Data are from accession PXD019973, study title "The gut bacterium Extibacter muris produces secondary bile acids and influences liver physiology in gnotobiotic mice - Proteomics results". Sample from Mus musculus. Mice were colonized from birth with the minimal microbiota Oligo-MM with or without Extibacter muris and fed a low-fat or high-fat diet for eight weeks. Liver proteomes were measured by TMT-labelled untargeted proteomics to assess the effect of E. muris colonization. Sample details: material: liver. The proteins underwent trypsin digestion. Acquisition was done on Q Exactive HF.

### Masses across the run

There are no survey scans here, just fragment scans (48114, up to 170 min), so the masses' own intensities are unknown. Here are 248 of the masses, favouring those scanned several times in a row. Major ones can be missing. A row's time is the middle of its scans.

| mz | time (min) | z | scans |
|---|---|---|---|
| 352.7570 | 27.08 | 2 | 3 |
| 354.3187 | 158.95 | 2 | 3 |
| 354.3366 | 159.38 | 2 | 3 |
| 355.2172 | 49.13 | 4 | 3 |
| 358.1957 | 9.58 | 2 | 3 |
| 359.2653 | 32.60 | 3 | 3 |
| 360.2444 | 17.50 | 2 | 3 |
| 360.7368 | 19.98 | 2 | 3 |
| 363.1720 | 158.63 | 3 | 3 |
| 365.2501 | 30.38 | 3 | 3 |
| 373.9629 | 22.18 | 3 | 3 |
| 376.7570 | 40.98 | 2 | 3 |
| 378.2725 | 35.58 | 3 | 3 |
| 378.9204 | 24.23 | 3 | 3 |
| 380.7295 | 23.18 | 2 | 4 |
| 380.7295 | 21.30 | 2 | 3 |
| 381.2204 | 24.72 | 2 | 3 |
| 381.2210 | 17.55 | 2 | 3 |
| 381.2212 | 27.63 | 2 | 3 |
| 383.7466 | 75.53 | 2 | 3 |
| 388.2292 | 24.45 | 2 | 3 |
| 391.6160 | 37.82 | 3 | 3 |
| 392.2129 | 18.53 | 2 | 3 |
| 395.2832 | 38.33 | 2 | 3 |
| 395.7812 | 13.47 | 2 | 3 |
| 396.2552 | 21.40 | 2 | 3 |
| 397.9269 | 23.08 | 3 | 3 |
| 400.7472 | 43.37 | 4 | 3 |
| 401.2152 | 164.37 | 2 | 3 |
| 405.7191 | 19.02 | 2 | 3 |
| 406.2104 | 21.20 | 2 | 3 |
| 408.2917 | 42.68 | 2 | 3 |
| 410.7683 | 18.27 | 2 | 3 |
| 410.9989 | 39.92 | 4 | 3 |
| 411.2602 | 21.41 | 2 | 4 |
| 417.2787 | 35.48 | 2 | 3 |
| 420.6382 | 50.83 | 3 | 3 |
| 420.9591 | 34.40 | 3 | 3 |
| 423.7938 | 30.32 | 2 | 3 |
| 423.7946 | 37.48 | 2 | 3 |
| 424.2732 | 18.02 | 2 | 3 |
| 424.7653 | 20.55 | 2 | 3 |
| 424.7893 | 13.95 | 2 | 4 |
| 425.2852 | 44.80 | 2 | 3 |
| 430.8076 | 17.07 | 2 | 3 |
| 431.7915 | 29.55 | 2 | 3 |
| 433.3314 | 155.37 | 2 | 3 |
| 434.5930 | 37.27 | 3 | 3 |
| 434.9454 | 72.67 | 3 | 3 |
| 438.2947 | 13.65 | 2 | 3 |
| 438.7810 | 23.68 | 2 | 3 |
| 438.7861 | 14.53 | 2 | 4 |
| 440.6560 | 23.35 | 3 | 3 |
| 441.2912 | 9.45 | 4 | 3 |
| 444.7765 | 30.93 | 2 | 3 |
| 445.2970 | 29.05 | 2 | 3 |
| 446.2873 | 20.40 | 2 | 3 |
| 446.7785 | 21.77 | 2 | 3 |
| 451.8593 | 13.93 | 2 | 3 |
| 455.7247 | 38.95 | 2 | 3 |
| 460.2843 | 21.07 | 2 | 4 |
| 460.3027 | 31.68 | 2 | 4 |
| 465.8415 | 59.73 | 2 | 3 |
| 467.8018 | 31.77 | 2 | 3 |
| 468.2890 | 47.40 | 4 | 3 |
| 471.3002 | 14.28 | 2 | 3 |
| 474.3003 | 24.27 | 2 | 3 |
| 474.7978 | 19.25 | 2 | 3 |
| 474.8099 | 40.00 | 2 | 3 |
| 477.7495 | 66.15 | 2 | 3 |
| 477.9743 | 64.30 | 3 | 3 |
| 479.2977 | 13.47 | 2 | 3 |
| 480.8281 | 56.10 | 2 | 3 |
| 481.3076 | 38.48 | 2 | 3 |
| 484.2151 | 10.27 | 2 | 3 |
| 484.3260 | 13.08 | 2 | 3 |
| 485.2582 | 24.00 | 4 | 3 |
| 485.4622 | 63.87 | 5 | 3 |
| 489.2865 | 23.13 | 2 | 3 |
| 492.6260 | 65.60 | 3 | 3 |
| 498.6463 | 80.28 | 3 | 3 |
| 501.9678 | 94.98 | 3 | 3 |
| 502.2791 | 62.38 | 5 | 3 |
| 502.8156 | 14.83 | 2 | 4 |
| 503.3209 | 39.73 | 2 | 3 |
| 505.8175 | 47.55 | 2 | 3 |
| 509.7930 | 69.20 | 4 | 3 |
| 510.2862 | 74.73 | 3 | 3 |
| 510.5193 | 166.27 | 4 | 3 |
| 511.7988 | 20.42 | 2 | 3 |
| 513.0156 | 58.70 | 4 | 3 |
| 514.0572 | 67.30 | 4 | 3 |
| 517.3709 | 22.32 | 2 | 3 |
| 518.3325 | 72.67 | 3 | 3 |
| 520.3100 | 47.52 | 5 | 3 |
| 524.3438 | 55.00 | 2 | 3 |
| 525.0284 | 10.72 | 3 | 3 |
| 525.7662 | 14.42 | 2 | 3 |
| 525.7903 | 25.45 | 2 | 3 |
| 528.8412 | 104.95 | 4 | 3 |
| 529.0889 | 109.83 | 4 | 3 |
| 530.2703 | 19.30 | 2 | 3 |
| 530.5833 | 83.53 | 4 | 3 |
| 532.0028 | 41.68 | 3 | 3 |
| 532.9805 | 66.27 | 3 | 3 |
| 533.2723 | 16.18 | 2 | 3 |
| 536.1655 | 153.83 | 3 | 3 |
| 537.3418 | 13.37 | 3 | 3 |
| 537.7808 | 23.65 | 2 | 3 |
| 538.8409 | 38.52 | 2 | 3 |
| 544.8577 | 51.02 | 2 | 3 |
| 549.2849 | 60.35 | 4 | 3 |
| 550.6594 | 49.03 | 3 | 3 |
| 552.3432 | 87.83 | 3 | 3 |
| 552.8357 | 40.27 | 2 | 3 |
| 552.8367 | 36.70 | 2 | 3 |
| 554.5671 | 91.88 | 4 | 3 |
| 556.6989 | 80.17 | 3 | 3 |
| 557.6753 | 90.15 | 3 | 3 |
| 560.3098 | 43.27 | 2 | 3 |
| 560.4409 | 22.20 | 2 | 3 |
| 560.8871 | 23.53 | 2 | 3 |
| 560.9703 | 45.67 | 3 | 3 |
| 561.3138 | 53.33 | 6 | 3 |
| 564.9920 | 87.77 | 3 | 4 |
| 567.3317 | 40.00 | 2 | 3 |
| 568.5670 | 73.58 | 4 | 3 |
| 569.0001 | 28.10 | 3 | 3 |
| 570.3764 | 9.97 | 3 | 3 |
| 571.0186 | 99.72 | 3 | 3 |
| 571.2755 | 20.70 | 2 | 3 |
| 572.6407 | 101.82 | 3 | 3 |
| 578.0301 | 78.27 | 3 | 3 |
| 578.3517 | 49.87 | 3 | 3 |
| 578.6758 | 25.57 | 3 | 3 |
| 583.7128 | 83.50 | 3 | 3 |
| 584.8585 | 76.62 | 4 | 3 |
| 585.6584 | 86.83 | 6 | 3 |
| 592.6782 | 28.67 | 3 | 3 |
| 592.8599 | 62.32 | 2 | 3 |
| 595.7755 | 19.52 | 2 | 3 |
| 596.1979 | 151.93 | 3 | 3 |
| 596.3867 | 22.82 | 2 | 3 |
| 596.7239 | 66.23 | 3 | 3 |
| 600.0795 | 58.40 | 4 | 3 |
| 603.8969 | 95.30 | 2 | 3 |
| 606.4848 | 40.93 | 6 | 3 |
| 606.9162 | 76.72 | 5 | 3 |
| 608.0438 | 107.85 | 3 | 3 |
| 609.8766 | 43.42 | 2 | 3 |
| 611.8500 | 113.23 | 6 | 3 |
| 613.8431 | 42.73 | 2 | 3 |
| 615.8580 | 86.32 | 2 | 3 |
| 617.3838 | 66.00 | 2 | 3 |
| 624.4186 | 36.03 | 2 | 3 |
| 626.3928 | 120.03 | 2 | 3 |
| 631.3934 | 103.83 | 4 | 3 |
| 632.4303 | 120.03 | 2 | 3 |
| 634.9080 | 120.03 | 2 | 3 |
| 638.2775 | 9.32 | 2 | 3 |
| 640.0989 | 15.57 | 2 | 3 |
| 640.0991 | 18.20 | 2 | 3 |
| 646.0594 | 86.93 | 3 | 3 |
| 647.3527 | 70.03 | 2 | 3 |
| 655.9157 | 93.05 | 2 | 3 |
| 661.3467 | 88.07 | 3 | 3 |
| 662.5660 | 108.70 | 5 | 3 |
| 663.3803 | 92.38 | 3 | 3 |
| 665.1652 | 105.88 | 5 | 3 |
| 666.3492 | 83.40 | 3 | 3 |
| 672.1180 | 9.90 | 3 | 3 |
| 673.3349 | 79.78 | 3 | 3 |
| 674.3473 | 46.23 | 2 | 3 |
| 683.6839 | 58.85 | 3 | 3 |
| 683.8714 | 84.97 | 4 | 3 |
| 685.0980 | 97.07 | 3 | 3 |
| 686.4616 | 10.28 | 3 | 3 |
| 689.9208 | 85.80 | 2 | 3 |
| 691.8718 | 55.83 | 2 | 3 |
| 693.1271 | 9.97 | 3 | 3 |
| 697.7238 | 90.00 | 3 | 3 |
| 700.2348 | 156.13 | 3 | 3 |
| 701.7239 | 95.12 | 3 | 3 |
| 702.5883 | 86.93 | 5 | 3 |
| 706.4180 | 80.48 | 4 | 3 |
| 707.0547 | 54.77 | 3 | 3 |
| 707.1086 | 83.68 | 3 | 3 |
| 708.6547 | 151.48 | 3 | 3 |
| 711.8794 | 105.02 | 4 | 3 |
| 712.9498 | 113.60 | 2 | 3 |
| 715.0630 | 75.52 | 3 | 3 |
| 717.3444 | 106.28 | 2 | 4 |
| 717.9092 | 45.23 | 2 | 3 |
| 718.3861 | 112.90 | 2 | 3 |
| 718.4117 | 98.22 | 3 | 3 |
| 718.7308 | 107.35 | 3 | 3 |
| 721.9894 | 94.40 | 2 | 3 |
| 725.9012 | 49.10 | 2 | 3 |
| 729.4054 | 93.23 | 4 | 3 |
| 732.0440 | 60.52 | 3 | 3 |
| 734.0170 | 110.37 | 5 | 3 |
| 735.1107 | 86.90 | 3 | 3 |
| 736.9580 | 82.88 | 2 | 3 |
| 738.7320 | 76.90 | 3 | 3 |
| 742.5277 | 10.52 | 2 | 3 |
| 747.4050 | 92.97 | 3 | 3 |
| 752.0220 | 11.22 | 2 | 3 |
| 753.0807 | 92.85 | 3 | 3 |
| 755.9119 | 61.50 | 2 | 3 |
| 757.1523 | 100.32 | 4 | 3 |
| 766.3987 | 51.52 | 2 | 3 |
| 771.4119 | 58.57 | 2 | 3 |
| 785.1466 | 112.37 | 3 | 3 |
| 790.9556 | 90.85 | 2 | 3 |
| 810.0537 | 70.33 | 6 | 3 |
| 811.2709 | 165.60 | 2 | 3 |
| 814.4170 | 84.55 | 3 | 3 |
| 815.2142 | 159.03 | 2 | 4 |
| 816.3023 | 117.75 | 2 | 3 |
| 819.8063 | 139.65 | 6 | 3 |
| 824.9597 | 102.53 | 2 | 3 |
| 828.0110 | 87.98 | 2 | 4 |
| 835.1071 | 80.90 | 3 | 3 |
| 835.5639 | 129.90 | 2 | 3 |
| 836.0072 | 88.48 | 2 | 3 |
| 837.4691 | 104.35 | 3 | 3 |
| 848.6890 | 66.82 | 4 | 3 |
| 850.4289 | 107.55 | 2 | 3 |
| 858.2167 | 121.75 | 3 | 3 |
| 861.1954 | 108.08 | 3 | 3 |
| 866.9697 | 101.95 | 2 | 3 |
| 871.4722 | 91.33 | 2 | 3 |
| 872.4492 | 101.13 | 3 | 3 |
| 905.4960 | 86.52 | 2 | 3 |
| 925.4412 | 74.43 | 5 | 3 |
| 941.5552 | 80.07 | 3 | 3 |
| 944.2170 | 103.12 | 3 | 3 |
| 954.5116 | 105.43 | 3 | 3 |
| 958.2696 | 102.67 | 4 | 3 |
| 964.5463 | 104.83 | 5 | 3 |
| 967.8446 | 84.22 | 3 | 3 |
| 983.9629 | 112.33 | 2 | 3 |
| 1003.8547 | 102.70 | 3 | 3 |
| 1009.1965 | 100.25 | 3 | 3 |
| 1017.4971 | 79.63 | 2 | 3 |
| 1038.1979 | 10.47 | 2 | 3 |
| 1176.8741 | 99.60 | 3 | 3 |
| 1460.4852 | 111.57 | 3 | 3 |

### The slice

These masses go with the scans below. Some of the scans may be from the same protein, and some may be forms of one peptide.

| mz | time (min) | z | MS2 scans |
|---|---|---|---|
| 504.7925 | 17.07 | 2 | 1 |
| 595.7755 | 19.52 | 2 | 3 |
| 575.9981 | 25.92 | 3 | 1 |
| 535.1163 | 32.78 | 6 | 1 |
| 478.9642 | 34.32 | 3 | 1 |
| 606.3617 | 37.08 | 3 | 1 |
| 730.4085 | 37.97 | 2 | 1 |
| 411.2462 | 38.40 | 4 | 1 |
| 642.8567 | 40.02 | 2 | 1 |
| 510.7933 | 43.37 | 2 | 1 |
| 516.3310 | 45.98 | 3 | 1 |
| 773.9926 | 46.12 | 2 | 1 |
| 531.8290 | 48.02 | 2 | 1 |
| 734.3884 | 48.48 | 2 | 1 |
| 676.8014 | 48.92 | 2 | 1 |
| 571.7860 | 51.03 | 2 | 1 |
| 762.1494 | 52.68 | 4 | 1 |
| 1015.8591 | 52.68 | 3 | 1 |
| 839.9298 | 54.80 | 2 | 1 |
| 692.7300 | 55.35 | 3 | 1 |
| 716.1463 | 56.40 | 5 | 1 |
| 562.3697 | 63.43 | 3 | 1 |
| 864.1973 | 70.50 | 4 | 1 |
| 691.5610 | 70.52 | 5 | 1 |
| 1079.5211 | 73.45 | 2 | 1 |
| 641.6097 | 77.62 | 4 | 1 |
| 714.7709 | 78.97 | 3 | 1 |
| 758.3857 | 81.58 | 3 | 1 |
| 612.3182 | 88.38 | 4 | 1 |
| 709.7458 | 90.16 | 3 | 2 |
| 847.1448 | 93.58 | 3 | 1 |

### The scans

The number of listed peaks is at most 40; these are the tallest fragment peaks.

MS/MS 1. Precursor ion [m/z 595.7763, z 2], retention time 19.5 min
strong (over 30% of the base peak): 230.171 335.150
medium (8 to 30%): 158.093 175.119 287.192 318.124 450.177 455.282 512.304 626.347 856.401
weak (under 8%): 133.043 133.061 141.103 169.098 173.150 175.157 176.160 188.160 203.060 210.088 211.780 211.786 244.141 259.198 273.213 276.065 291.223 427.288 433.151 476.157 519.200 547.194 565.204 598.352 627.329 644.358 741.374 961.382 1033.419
Top candidate: (tmt)-GPAGNN(deam)DC(cam)R
Assignment confidence: 95%
Protein: Serine/arginine-rich splicing factor 1 (Srsf1, Q6PDM2)
Peak labels:
335.150,y2
230.171,whole tag
450.177,y3
318.124,y2-NH3
175.119,y1
287.192,b1
158.093,y1-NH3
626.347,b5
455.282,b3
856.401,b7
512.304,b4
427.288,a3
259.198,a1
741.374,b6
133.043,Imm-C(cam)
565.204,y4
433.151,y3-NH3
598.352,a5
169.098,int(PA)
141.103,int(PA-CO)
547.194,y4-H2O
276.065,int(DC(cam))

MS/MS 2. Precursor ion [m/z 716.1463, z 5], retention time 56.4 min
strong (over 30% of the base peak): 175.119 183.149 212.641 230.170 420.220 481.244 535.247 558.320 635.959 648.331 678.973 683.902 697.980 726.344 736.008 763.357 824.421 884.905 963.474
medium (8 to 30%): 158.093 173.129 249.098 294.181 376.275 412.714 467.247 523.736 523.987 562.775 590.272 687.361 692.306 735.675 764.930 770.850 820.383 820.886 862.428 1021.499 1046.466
Top candidate: (tmt)-RGDEHHYQC(cam)QVEHEGLAQPLTVDLDSSAR
Assignment confidence: 99%
Protein: IgG receptor FcRn large subunit p51 (Fcgrt, Q61559)
Peak labels:
697.980,b15 3+
230.170,whole tag
420.220,y4
963.474,y9
763.357,y7
884.905,b12 2+
648.331,y6
175.119,y1
481.244,b6 2+
535.247,y5
635.959,b13 3+
678.973,b14 3+
736.008,b16 3+ iso1
558.320,b3
824.421,b5
862.428,y8
770.850,b10 2+
562.775,b7 2+
687.361,b4
735.675,b16 3+
1046.466,b15 2+
820.886,b11 2+ iso1
158.093,y1-NH3
590.272,b12 3+
820.383,b11 2+
412.714,b5 2+

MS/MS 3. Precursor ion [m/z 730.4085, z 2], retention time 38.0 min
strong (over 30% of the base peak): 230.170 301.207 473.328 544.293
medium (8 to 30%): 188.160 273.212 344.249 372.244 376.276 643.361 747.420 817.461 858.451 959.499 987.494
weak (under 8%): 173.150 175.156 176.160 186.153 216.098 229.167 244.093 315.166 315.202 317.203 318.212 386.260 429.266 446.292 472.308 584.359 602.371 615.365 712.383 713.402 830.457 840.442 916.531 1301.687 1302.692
Top candidate: (tmt)-AAGDVSQEPK(tmt)
Assignment confidence: 99%
Protein: High mobility group nucleosome-binding domain-containing protein 5 (Hmgn5, Q9JL35)
Peak labels:
473.328,y2
230.170,whole tag
544.293,b4
301.207,b1
376.276,y1
987.494,b8
273.212,a1
858.451,b7
372.244,b2
643.361,b5
959.499,a8
817.461,y5
344.249,a2
429.266,b3
916.531,y6
830.457,a7
840.442,b7-H2O
602.371,y3
584.359,y3-H2O
615.365,a5
712.383,b6-H2O
713.402,y4-NH3
216.098,int(SQ)
244.093,int(AGD)
315.166,int(VSQ)

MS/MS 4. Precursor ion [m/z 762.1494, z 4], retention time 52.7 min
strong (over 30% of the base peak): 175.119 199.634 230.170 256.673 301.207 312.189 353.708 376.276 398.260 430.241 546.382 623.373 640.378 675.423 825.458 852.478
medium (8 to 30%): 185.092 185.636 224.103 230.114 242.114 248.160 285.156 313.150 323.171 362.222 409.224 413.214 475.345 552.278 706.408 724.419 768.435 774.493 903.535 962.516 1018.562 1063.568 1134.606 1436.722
Top candidate: (tmt)-APPQTQLPSGASSGTGSASATHGGAPLPGTR
Assignment confidence: 90%
Protein: Large proline-rich protein BAG6 (Bag6, Q9Z1R2)
Peak labels:
301.207,b1
230.170,whole tag
623.373,b4
825.458,y9
398.260,b2
430.241,y4
640.378,y6
852.478,b6
175.119,y1
962.516,y10
242.114,int(PSG)
413.214,y4-NH3
230.114,int(QT)
552.278,int(PPQTQ)
323.171,int(PPQ)
224.103,int(PSG-H2O)
1063.568,y11
1134.606,y12
313.150,int(PSGA)
768.435,y8
706.408,b5-H2O
1436.722,y16
724.419,b5
185.092,int(PS)

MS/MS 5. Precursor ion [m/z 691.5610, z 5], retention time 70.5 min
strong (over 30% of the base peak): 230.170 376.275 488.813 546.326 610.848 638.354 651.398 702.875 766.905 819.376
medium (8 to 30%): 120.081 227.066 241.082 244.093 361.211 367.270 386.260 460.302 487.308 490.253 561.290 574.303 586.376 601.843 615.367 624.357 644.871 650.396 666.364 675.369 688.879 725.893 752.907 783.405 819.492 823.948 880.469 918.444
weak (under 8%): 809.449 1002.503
Top candidate: (tmt)-MEAEEVK(tmt)EQINEDTEEDGGEK(tmt)K(tmt)
Assignment confidence: 99%
Protein: High mobility group nucleosome-binding domain-containing protein 5 (Hmgn5, Q9JL35)
Peak labels:
230.170,whole tag
488.813,y5 2+
766.905,b9 2+
638.354,b7 2+
546.326,y6 2+
702.875,b8 2+
819.376,b5
610.848,y7 2+
376.275,y1
561.290,b3
490.253,b2
675.369,y8 2+
725.893,y9 2+
367.270,y2 2+
487.308,int(K(tmt)E)
460.302,y4 2+
615.367,int(K(tmt)EQ)
244.093,int(NE)
783.405,y10 2+
601.843,y7-H2O 2+
361.211,b1
880.469,b11 2+
586.376,int(EVK(tmt))
666.364,y8-H2O 2+
918.444,b6
1002.503,b13 2+

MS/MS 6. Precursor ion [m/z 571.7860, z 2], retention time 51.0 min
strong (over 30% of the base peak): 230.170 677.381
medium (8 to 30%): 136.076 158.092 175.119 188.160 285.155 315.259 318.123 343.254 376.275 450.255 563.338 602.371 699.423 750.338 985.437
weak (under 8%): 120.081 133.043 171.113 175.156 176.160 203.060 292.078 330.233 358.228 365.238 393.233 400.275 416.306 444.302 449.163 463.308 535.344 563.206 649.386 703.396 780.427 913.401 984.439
Top candidate: (tmt)-YGLNMC(cam)R
Assignment confidence: 99%
Protein: Small ribosomal subunit protein uS14 (Rps29, P62274)
Peak labels:
230.170,whole tag
677.381,b4
175.119,y1
450.255,b2
318.123,y2-NH3
563.338,b3
158.092,y1-NH3
136.076,Imm-Y
750.338,y6
285.155,int(GLN)
133.043,Imm-C(cam)
393.233,b1
535.344,a3
365.238,a1
649.386,a4
563.206,y4-NH3
449.163,y3-NH3

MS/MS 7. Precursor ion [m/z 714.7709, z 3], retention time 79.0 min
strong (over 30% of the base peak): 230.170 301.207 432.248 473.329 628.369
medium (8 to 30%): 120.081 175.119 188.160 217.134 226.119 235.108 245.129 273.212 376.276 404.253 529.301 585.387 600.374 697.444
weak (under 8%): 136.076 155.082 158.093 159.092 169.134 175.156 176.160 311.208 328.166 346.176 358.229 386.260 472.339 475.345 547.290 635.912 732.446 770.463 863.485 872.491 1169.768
Top candidate: (tmt)-AMPVPFTPELK(tmt)PK(tmt)
Assignment confidence: 99%
Protein: High mobility group nucleosome-binding domain-containing protein 5 (Hmgn5, Q9JL35)
Peak labels:
230.170,whole tag
301.207,b1
432.248,b2
473.329,y2
628.369,b4
376.276,y1
273.212,a1
585.387,y6 2+
600.374,a4
120.081,Imm-F
217.134,int(PF-CO)
404.253,a2
529.301,b3
697.444,int(PELK(tmt))
245.129,int(PF)
1169.768,y6
346.176,int(PFT)
635.912,y7 2+
328.166,int(MPV)
472.339,y4 2+
872.491,b6

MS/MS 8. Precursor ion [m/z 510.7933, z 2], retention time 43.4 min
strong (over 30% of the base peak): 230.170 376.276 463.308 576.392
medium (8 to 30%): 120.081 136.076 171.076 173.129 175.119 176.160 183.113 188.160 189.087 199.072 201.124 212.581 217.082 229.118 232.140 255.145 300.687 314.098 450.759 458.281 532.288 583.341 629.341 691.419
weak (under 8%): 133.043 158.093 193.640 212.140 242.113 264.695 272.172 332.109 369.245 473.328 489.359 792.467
Top candidate: IDTDLSK(tmt)
Assignment confidence: 99%
Protein: Succinate dehydrogenase [ubiquinone] iron-sulfur subunit, mitochondrial (Sdhb, Q9CQA3)
Peak labels:
230.170,whole tag
463.308,y2
376.276,y1
576.392,y3
229.118,b2
201.124,a2
314.098,int(DTD-H2O)
691.419,y4
332.109,int(DTD)
792.467,y5

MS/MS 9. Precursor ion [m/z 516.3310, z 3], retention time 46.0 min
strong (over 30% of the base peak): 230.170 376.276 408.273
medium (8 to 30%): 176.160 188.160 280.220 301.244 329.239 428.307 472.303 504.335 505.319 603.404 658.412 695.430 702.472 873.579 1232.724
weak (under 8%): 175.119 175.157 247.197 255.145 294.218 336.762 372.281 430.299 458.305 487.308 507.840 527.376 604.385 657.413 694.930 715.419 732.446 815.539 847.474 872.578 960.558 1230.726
Top candidate: (tmt)-K(tmt)LDQVEK(tmt)
Assignment confidence: 99%
Protein: ATP synthase peripheral stalk subunit OSCP, mitochondrial (Atp5po, Q9DB20)
Peak labels:
230.170,whole tag
408.273,b3 2+
376.276,y1
505.319,y2
472.303,b4 2+
732.446,y4
294.218,b1 2+
815.539,b3
604.385,y3
715.419,y4-NH3
847.474,y5
960.558,y6
487.308,y2-H2O

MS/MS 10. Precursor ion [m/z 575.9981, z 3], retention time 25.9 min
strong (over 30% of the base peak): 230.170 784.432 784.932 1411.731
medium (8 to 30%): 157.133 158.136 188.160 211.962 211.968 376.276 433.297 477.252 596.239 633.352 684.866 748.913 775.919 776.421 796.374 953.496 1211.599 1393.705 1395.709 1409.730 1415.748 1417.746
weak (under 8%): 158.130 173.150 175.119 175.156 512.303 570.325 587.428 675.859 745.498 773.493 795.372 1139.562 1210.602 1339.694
Top candidate: unidentified

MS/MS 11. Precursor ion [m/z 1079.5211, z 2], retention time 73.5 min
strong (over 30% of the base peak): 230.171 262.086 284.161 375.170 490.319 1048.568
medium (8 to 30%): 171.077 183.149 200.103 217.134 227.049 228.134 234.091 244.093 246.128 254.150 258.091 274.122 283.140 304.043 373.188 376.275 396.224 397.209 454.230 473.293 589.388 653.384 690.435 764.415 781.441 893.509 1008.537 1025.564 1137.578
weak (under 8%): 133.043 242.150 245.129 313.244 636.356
Top candidate: TC(cam)LLNETGDEPFQYK(tmt)N
Assignment confidence: 90%
Protein: Glutamine synthetase (Glul, P15105)
Peak labels:
262.086,b2
230.171,whole tag
490.319,y2
375.170,b3
653.384,y3
1025.564,y6
1008.537,y6-NH3
373.188,int(PFQ)
234.091,a2
246.128,int(C(cam)L-CO)
473.293,y2-NH3
274.122,int(C(cam)L)
781.441,y4
244.093,int(NE)
217.134,int(PF-CO)
764.415,y4-NH3
893.509,int(PFQYK(tmt))
1137.578,y7-NH3
228.134,int(LN)
636.356,y3-NH3
133.043,Imm-C(cam)
245.129,int(PF)

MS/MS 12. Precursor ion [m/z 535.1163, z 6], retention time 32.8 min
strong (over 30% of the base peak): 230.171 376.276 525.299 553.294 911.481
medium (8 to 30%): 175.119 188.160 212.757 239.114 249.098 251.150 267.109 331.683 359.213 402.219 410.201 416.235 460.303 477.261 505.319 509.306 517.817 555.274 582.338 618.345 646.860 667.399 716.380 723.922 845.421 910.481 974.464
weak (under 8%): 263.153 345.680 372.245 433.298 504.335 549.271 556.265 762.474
Top candidate: (tmt)-EGHHEEGGK(tmt)EDLHEEDGK(tmt)EK(tmt)
Assignment confidence: 99%
Protein: High mobility group nucleosome-binding domain-containing protein 5 (Hmgn5, Q9JL35)
Peak labels:
230.171,whole tag
553.294,b3
525.299,a3
376.276,y1
416.235,b2
460.303,y4 2+
646.860,y7 2+
555.274,b11 3+
582.338,y6 2+
410.201,b5 2+
359.213,b1
517.817,y5 2+
267.109,int(HE)
477.261,y8 3+
249.098,int(HE-H2O)
251.150,int(LH)
505.319,y2
239.114,int(HE-CO)
509.306,y5-NH3 2+
345.680,b4 2+

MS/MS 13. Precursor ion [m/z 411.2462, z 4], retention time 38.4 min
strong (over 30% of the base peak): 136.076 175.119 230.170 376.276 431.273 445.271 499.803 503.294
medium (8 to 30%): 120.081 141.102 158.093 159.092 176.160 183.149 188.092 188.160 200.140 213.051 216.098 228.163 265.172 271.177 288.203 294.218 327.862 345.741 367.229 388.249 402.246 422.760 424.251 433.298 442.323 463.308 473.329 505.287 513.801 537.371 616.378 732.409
Top candidate: (tmt)-K(tmt)MGNHLTNLR
Assignment confidence: 99%
Protein: Ferritin light chain 1 (Ftl1, P29391)
Peak labels:
230.170,whole tag
445.271,b4 2+
503.294,y4
175.119,y1
388.249,b3 2+
158.093,y1-NH3
616.378,y5
505.287,b5-NH3 2+
402.246,y3
271.177,y2-NH3
513.801,b5 2+
294.218,b1 2+
288.203,y2

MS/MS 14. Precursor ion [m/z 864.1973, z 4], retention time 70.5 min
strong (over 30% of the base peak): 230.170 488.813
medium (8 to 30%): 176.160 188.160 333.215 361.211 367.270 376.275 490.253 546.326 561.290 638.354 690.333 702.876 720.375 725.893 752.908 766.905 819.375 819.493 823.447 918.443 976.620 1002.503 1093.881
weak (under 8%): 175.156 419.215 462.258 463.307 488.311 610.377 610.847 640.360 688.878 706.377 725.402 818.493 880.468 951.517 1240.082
The same neutral mass as scan 5, at another charge and at about the same time. Shared peaks include scan 5's b11 2+, b13 2+, y1, y2 2+, y5 2+, y6 2+, y7 2+ and y9 2+.
Top candidate: (tmt)-MEAEEVK(tmt)EQINEDTEEDGGEK(tmt)K(tmt)
Assignment confidence: 99%
Protein: High mobility group nucleosome-binding domain-containing protein 5 (Hmgn5, Q9JL35)
Peak labels:
230.170,whole tag
488.813,y5 2+
819.375,b5
376.275,y1
766.905,b9 2+
490.253,b2
725.893,y9 2+
702.876,b8 2+
690.333,b4
361.211,b1
918.443,b6
976.620,y5
367.270,y2 2+
638.354,b7 2+
1002.503,b13 2+
561.290,b3
546.326,y6 2+
333.215,a1
823.447,b10 2+
610.847,y7 2+
880.468,b11 2+
462.258,a2

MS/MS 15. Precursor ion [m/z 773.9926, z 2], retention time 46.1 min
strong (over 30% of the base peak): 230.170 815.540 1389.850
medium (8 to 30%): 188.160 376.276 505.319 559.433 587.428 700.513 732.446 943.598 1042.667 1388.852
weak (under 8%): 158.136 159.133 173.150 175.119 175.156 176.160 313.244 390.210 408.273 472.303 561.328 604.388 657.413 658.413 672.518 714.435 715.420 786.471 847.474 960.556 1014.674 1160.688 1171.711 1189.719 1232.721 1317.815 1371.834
The same neutral mass as scan 9, at another charge and at about the same time. The peaks in common include that scan's b3, b4 2+, y1, y2, y3, y4, y5 and y6.
Top candidate: (tmt)-K(tmt)LDQVEK(tmt)
Assignment confidence: 99%
Protein: ATP synthase peripheral stalk subunit OSCP, mitochondrial (Atp5po, Q9DB20)
Peak labels:
230.170,whole tag
815.540,b3
376.276,y1
587.428,b1
732.446,y4
505.319,y2
943.598,b4
1042.667,b5
559.433,a1
700.513,b2
847.474,y5
960.556,y6
604.388,y3
1171.711,b6
472.303,b4 2+
714.435,y4-H2O
672.518,a2
715.420,y4-NH3
1014.674,a5

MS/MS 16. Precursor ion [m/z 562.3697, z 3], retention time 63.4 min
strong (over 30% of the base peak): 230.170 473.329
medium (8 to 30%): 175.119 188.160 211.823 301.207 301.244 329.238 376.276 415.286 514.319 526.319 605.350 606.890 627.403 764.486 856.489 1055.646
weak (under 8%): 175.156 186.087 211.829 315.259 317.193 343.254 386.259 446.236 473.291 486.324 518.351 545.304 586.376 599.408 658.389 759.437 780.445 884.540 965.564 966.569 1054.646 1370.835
Top candidate: (tmt)-VGQLLK(tmt)DPK(tmt)
Assignment confidence: 99%
Protein: ATP synthase peripheral stalk subunit OSCP, mitochondrial (Atp5po, Q9DB20)
Peak labels:
230.170,whole tag
473.329,y2
606.890,b7 2+
376.276,y1
514.319,b3
301.244,a1
627.403,b4
329.238,b1
386.259,b2
486.324,a3
599.408,a4
586.376,int(LK(tmt)D)

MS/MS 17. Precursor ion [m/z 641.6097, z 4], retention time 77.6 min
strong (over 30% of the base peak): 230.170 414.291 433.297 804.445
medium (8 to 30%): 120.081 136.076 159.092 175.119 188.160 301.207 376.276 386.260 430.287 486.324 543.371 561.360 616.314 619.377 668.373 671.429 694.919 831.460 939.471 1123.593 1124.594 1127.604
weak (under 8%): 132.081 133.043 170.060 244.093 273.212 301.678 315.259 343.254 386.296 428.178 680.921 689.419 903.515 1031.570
Top candidate: (tmt)-ALFQDVQK(tmt)PSQDEWGK(tmt)
Assignment confidence: 99%
Protein: Ferritin light chain 1 (Ftl1, P29391)
Peak labels:
230.170,whole tag
433.297,y2
414.291,b2
804.445,b5
619.377,y3
120.081,Imm-F
159.092,Imm-W
301.207,b1
561.360,b3
376.276,y1
694.919,b8 2+
1123.593,y15-NH3 2+
486.324,int(QK(tmt))
689.419,b4
386.296,a2
301.678,y3-NH3 2+
1031.570,b7
428.178,int(PSQD)
244.093,int(QD)
273.212,a1
903.515,b6

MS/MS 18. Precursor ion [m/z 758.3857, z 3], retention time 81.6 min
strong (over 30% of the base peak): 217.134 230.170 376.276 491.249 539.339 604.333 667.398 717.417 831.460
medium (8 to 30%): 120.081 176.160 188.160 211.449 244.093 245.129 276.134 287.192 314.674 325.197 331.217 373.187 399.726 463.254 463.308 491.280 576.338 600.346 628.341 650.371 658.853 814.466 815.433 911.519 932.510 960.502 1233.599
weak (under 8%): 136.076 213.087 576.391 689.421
Top candidate: (tmt)-TC(cam)LLNETGDEPFQYK(tmt)
Assignment confidence: 99%
Protein: Glutamine synthetase (Glul, P15105)
Peak labels:
230.170,whole tag
376.276,y1
604.333,b3
539.339,y2
491.249,b2
717.417,b4
217.134,int(PF-CO)
831.460,b5
667.398,y3
120.081,Imm-F
576.338,a3
911.519,y5
650.371,y3-NH3
814.466,y4
245.129,int(PF)
244.093,int(NE)
960.502,b6
331.217,b1
463.254,a2
1233.599,b9
373.187,int(PFQ)
276.134,int(FQ)
932.510,a6
689.421,a4
136.076,Imm-Y

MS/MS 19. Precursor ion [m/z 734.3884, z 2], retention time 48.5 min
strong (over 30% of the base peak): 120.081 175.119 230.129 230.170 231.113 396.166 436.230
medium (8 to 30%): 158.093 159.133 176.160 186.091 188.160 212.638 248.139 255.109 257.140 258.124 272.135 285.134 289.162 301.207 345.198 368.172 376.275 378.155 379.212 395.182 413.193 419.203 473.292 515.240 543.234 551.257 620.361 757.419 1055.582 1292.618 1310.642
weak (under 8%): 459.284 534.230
Top candidate: QFHFK(tmt)DFNR
Assignment confidence: 99%
Protein: Pterin-4-alpha-carbinolamine dehydratase (Pcbd1, P61458)
Peak labels:
230.170,whole tag
436.230,y3
175.119,y1
396.166,b3-NH3
120.081,Imm-F
395.182,b3-H2O
413.193,b3
285.134,int(FH)
258.124,b2-H2O
257.140,int(FH-CO)
248.139,a2
620.361,int(FK(tmt)D)
473.292,int(K(tmt)D)
551.257,y4
158.093,y1-NH3
272.135,y2-NH3
1055.582,y6
543.234,b4-NH3
289.162,y2
419.203,y3-NH3
757.419,int(HFK(tmt)D)
534.230,y4-NH3

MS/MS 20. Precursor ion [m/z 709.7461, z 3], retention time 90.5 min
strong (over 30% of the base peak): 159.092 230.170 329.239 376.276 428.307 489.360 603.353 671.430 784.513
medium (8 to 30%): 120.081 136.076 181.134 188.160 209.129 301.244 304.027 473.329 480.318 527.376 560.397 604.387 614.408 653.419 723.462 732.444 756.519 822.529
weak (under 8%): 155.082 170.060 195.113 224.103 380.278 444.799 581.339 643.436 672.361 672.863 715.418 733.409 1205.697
Top candidate: (tmt)-VVVSGLPPSGSWQDLK(tmt)
Assignment confidence: 99%
Protein: Serine/arginine-rich splicing factor 1 (Srsf1, Q6PDM2)
Peak labels:
230.170,whole tag
376.276,y1
671.430,b5
489.360,y2
428.307,b2
159.092,Imm-W
329.239,b1
784.513,b6
604.387,y3
614.408,b4
756.519,a6
527.376,b3
301.244,a1
653.419,b5-H2O
732.444,y4
715.418,y4-NH3
672.863,y10 2+ iso1
672.361,y10 2+
195.113,int(PP)
643.436,a5
Likely also present: (tmt)-K(tmt)TVTAMDVVYALK(tmt), 3+, precursor 709.44. Ions: y3 560.397, y4 723.462, y5 822.529, b7 1205.697

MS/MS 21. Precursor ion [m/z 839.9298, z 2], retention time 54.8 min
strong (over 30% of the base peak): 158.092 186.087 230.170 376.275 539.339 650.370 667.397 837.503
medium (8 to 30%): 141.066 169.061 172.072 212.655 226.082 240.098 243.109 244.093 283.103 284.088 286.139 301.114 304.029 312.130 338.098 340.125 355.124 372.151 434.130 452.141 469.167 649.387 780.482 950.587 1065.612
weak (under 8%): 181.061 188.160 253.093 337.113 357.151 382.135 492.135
Top candidate: NAGNEQDLGIQYK(tmt)
Assignment confidence: 99%
Protein: Catenin alpha-1 (Ctnna1, P26231)
Peak labels:
376.275,y1
230.170,whole tag
539.339,y2
667.397,y3
837.503,y5
186.087,b2
650.370,y3-NH3
158.092,a2
226.082,b3-NH3
950.587,y6
244.093,int(NE)
243.109,b3
780.482,y4
301.114,int(GNE)
172.072,int(GN)
649.387,y3-H2O
1065.612,y7
469.167,b5-NH3
169.061,b2-NH3
372.151,int(NEQ)
340.125,b4-NH3
283.103,int(GNE-H2O)
286.139,int(DLG)
357.151,b4

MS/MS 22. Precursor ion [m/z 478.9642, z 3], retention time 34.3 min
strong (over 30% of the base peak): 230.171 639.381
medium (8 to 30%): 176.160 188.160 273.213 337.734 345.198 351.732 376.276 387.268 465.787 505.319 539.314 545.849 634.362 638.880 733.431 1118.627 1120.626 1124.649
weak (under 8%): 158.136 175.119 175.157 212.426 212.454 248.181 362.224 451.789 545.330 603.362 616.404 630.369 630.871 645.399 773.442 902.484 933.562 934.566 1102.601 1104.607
Top candidate: no confident match

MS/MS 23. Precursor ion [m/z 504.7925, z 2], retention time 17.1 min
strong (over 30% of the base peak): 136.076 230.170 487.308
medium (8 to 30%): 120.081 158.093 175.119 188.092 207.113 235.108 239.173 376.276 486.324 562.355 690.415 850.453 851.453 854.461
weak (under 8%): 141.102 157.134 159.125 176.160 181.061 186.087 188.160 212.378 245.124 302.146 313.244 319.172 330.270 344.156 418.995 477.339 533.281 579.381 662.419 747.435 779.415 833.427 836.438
Top candidate: (tmt)-KFGQGSR
Assignment confidence: 35%
Other possibilities: K(tmt)FGQGSR - 10%
Too few site-determining ions to place the modification firmly.
Protein: Small ribosomal subunit protein uS14 (Rps29, P62274), if the peptide is right
Peak labels, taking the likeliest candidate:
230.170,whole tag
175.119,y1
158.093,y1-NH3
562.355,b3
120.081,Imm-F
690.415,b4
302.146,y3-NH3
477.339,a2
662.419,a4
330.270,a1
245.124,y2-NH3
747.435,b5
319.172,y3

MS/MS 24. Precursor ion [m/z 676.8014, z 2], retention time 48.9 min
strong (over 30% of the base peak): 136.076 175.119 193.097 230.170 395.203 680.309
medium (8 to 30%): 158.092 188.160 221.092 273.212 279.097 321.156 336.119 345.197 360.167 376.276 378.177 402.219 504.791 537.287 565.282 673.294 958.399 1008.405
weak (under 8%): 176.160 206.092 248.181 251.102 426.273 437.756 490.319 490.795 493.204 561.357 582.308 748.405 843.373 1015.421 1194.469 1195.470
Top candidate: (tmt)-DGYDYDGYR
Assignment confidence: 99%
Protein: Serine/arginine-rich splicing factor 1 (Srsf1, Q6PDM2)
Peak labels:
395.203,y3
230.170,whole tag
136.076,Imm-Y
680.309,b4
175.119,y1
193.097,int(GY-CO)
673.294,y5
158.092,y1-NH3
345.197,b1
958.399,b6
1008.405,y8
565.282,b3
537.287,a3
402.219,b2
221.092,int(GY)
321.156,y2-NH3
336.119,int(GYD)
378.177,y3-NH3
279.097,int(YD)
1015.421,b7
251.102,int(YD-CO)
493.204,y4-NH3
843.373,b5

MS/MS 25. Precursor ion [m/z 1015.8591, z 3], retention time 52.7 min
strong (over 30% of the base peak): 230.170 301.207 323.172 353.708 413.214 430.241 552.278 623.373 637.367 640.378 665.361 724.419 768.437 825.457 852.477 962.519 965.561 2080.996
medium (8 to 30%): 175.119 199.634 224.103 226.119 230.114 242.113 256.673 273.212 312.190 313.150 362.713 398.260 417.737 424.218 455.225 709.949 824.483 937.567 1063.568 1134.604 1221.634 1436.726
Same neutral mass as scan 4, at another charge and at about the same time. The peaks in common include scan 4's y4, y6, y8, y9, y10, y11, y12 and y16.
Top candidate: (tmt)-APPQTQLPSGASSGTGSASATHGGAPLPGTR
Assignment confidence: 99%
Protein: Large proline-rich protein BAG6 (Bag6, Q9Z1R2)
Peak labels:
825.457,y9
852.477,b6
430.241,y4
301.207,b1
230.170,whole tag
965.561,b7
623.373,b4
413.214,y4-NH3
640.378,y6
552.278,int(PPQTQ)
962.519,y10
323.172,int(PPQ)
665.361,int(PPQTQL)
724.419,b5
2080.996,y24
768.437,y8
273.212,a1
937.567,a7
398.260,b2
1063.568,y11
230.114,int(QT)
1436.726,y16
824.483,a6
455.225,int(PQTQ)
175.119,y1
1221.634,y13
313.150,int(PSGA)
1134.604,y12
424.218,int(PPQT)
226.119,int(PQ)
242.113,int(PSG)
224.103,int(PSG-H2O)

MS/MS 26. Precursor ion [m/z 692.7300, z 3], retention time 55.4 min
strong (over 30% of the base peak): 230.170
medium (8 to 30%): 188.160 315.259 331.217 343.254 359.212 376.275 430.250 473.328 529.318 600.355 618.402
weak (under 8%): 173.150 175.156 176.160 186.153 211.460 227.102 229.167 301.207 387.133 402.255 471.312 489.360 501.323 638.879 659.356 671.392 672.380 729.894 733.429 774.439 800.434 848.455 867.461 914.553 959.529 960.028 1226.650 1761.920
Top candidate: (tmt)-EAVAAEAK(tmt)DDELK(tmt)
Assignment confidence: 99%
Protein: High mobility group nucleosome-binding domain-containing protein 5 (Hmgn5, Q9JL35)
Peak labels:
230.170,whole tag
376.275,y1
430.250,b2
359.212,b1
529.318,b3
600.355,b4
618.402,y3
331.217,a1
733.429,y4
800.434,b6
729.894,b10 2+
671.392,b5
489.360,y2
402.255,a2
672.380,b9 2+
501.323,a3
774.439,y10 2+
848.455,y5
659.356,int(AK(tmt)DD)
638.879,y7 2+

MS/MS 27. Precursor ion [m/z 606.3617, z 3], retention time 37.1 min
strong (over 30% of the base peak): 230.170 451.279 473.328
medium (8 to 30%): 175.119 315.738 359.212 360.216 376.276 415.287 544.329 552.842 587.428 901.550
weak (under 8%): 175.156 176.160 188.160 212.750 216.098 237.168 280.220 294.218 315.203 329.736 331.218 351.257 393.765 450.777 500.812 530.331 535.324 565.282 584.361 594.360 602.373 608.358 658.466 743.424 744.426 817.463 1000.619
Compared with scan 3, the neutral mass is about 357.26 Da heavier. The peaks in common include scan 3's y1, y2, y3 and y5. Shifted by that mass: that scan's b1 to 658.466 (b2 here), b4 to 901.550 (b5 here), b5 to 1000.619 (b6 here).
Top candidate: (tmt)-K(tmt)AAGDVSQEPK(tmt)
Assignment confidence: 99%
Protein: High mobility group nucleosome-binding domain-containing protein 5 (Hmgn5, Q9JL35)
Peak labels:
451.279,b5 2+
230.170,whole tag
473.328,y2
376.276,y1
901.550,b5
544.329,b7 2+
587.428,b1
608.358,b8 2+
500.812,b6 2+
237.168,y2 2+
584.361,y3-H2O
329.736,b2 2+
393.765,b4 2+
817.463,y5
216.098,int(SQ)
535.324,b7-H2O 2+
602.373,y3
1000.619,b6
294.218,b1 2+
658.466,b2

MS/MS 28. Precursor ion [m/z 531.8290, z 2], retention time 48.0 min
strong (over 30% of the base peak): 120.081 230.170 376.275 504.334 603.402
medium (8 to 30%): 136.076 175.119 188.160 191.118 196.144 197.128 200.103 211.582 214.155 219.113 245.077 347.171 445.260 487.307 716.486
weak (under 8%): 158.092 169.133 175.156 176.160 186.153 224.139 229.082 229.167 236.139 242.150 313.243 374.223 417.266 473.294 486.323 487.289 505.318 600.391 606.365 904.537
Top candidate: FAQIVQK(tmt)
Assignment confidence: 99%
Protein: Mitochondrial import inner membrane translocase subunit Tim8 B (Timm8b, P62077)
Peak labels:
230.170,whole tag
376.275,y1
120.081,Imm-F
504.334,y2
603.402,y3
487.307,y2-NH3
347.171,b3
191.118,a2
219.113,b2
200.103,int(AQ)
214.155,int(QI-CO)
716.486,y4
486.323,y2-H2O
242.150,int(QI)

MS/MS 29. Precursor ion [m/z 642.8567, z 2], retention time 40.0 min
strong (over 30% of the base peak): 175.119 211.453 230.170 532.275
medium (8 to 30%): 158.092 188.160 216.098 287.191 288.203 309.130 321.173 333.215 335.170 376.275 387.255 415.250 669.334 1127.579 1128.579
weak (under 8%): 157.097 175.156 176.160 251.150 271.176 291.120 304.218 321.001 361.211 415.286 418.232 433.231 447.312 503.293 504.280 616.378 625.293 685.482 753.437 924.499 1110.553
Compared with scan 13, the neutral mass is about 357.26 Da lighter. The peaks in common include that scan's y1, y2, y4 and y5. Moved by the same mass, divided by the ion's charge: scan 13's b5 2+ to 335.170 (b4 2+ here).
Top candidate: (tmt)-MGNHLTNLR
Assignment confidence: 99%
Protein: Ferritin light chain 1 (Ftl1, P29391)
Peak labels:
230.170,whole tag
532.275,b3
175.119,y1
335.170,b4 2+
669.334,b4
158.092,y1-NH3
309.130,int(GNH)
333.215,a1
288.203,y2
433.231,b6-H2O 2+
361.211,b1
418.232,b2
503.293,y4
924.499,y8
271.176,y2-NH3
504.280,a3
616.378,y5
753.437,y6

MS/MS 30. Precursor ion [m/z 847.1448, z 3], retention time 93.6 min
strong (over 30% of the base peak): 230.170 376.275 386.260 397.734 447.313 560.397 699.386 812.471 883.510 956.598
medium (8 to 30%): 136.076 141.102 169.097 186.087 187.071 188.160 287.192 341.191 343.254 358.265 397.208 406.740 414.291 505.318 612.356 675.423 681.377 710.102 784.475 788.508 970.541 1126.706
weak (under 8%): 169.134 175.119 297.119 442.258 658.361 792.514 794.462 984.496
Top candidate: no confident match

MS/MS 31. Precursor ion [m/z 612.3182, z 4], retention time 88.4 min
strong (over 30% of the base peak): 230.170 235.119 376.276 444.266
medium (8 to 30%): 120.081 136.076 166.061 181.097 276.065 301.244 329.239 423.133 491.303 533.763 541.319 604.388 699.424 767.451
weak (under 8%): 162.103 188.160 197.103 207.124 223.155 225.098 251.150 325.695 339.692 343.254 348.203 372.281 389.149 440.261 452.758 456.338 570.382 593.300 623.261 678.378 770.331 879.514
Top candidate: (tmt)-VDPHLC(cam)DFLESHYLDK(tmt)
Assignment confidence: 99%
Protein: a variant or close relative of Ferritin light chain 1 (Ftl1, P29391)
Peak labels:
444.266,b2
230.170,whole tag
376.276,y1
235.119,int(PH)
604.388,y3
767.451,y4
329.239,b1
491.303,y2
120.081,Imm-F
541.319,b3
301.244,a1
423.133,int(C(cam)DF)
533.763,b7 2+
276.065,int(C(cam)D)
136.076,Imm-Y
207.124,int(PH-CO)
225.098,int(SH)
339.692,b4 2+
623.261,int(PHLC(cam)D)
251.150,int(HL)
223.155,int(HL-CO)
389.149,int(LC(cam)D)
678.378,b4
197.103,int(SH-CO)
348.203,int(PHL)
452.758,y5 2+
770.331,int(PHLC(cam)DF)

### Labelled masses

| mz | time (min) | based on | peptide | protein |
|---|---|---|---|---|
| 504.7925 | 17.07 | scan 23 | (tmt)-KFGQGSR (only a guess) | Rps29, if the peptide is right |
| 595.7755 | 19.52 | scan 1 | (tmt)-GPAGNN(deam)DC(cam)R | Srsf1 |
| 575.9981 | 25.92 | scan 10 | no label | - |
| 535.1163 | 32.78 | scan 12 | (tmt)-EGHHEEGGK(tmt)EDLHEEDGK(tmt)EK(tmt) | Hmgn5 |
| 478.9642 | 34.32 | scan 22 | no label | - |
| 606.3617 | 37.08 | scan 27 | (tmt)-K(tmt)AAGDVSQEPK(tmt) | Hmgn5 |
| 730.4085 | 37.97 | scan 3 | (tmt)-AAGDVSQEPK(tmt) | Hmgn5 |
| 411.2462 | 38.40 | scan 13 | (tmt)-K(tmt)MGNHLTNLR | Ftl1 |
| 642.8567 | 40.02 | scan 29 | (tmt)-MGNHLTNLR | Ftl1 |
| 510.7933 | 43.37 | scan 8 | IDTDLSK(tmt) | Sdhb |
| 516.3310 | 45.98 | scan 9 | (tmt)-K(tmt)LDQVEK(tmt) | Atp5po |
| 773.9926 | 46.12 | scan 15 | (tmt)-K(tmt)LDQVEK(tmt) | Atp5po |
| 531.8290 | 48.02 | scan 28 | FAQIVQK(tmt) | Timm8b |
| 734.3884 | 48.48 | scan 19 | QFHFK(tmt)DFNR | Pcbd1 |
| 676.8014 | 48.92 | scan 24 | (tmt)-DGYDYDGYR | Srsf1 |
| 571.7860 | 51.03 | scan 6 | (tmt)-YGLNMC(cam)R | Rps29 |
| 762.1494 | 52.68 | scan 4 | (tmt)-APPQTQLPSGASSGTGSASATHGGAPLPGTR | Bag6 |
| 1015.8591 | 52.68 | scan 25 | (tmt)-APPQTQLPSGASSGTGSASATHGGAPLPGTR | Bag6 |
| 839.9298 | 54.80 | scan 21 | NAGNEQDLGIQYK(tmt) | Ctnna1 |
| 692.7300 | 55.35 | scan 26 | (tmt)-EAVAAEAK(tmt)DDELK(tmt) | Hmgn5 |
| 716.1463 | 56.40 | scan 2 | (tmt)-RGDEHHYQC(cam)QVEHEGLAQPLTVDLDSSAR | Fcgrt |
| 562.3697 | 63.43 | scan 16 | (tmt)-VGQLLK(tmt)DPK(tmt) | Atp5po |
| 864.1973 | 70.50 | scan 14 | (tmt)-MEAEEVK(tmt)EQINEDTEEDGGEK(tmt)K(tmt) | Hmgn5 |
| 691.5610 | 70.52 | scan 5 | (tmt)-MEAEEVK(tmt)EQINEDTEEDGGEK(tmt)K(tmt) | Hmgn5 |
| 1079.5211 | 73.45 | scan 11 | TC(cam)LLNETGDEPFQYK(tmt)N | Glul |
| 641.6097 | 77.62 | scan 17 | (tmt)-ALFQDVQK(tmt)PSQDEWGK(tmt) | Ftl1 |
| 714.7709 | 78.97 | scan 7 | (tmt)-AMPVPFTPELK(tmt)PK(tmt) | Hmgn5 |
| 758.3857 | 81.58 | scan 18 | (tmt)-TC(cam)LLNETGDEPFQYK(tmt) | Glul |
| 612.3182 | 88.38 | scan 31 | (tmt)-VDPHLC(cam)DFLESHYLDK(tmt) | a variant or close relative of Ftl1 |
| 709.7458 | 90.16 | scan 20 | (tmt)-VVVSGLPPSGSWQDLK(tmt) | Srsf1 |
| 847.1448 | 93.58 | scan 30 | no label | - |

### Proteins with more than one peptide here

- Scans 1, 20 and 24: 3 peptides of Serine/arginine-rich splicing factor 1 (Srsf1, Q6PDM2). These scans cover residues 9-17, 75-83 and 123-138 of its 248 residues.
- Scans 3, 5, 7, 12, 14, 26 and 27: 6 peptides of High mobility group nucleosome-binding domain-containing protein 5 (Hmgn5, Q9JL35). These scans cover residues 5-15, 23-35, 92-126 and 336-355 of its 406 residues.
- Scans 9, 15 and 16: 2 peptides of ATP synthase peripheral stalk subunit OSCP, mitochondrial (Atp5po, Q9DB20). These scans cover residues 54-60 and 65-73 of its 213 residues.
- Scans 11 and 18: 2 peptides of Glutamine synthetase (Glul, P15105). These scans cover residues 358-373 of its 373 residues.
- Scans 13, 17, 29 and 31: 4 peptides of Ferritin light chain 1 (Ftl1, P29391) or of its close relatives.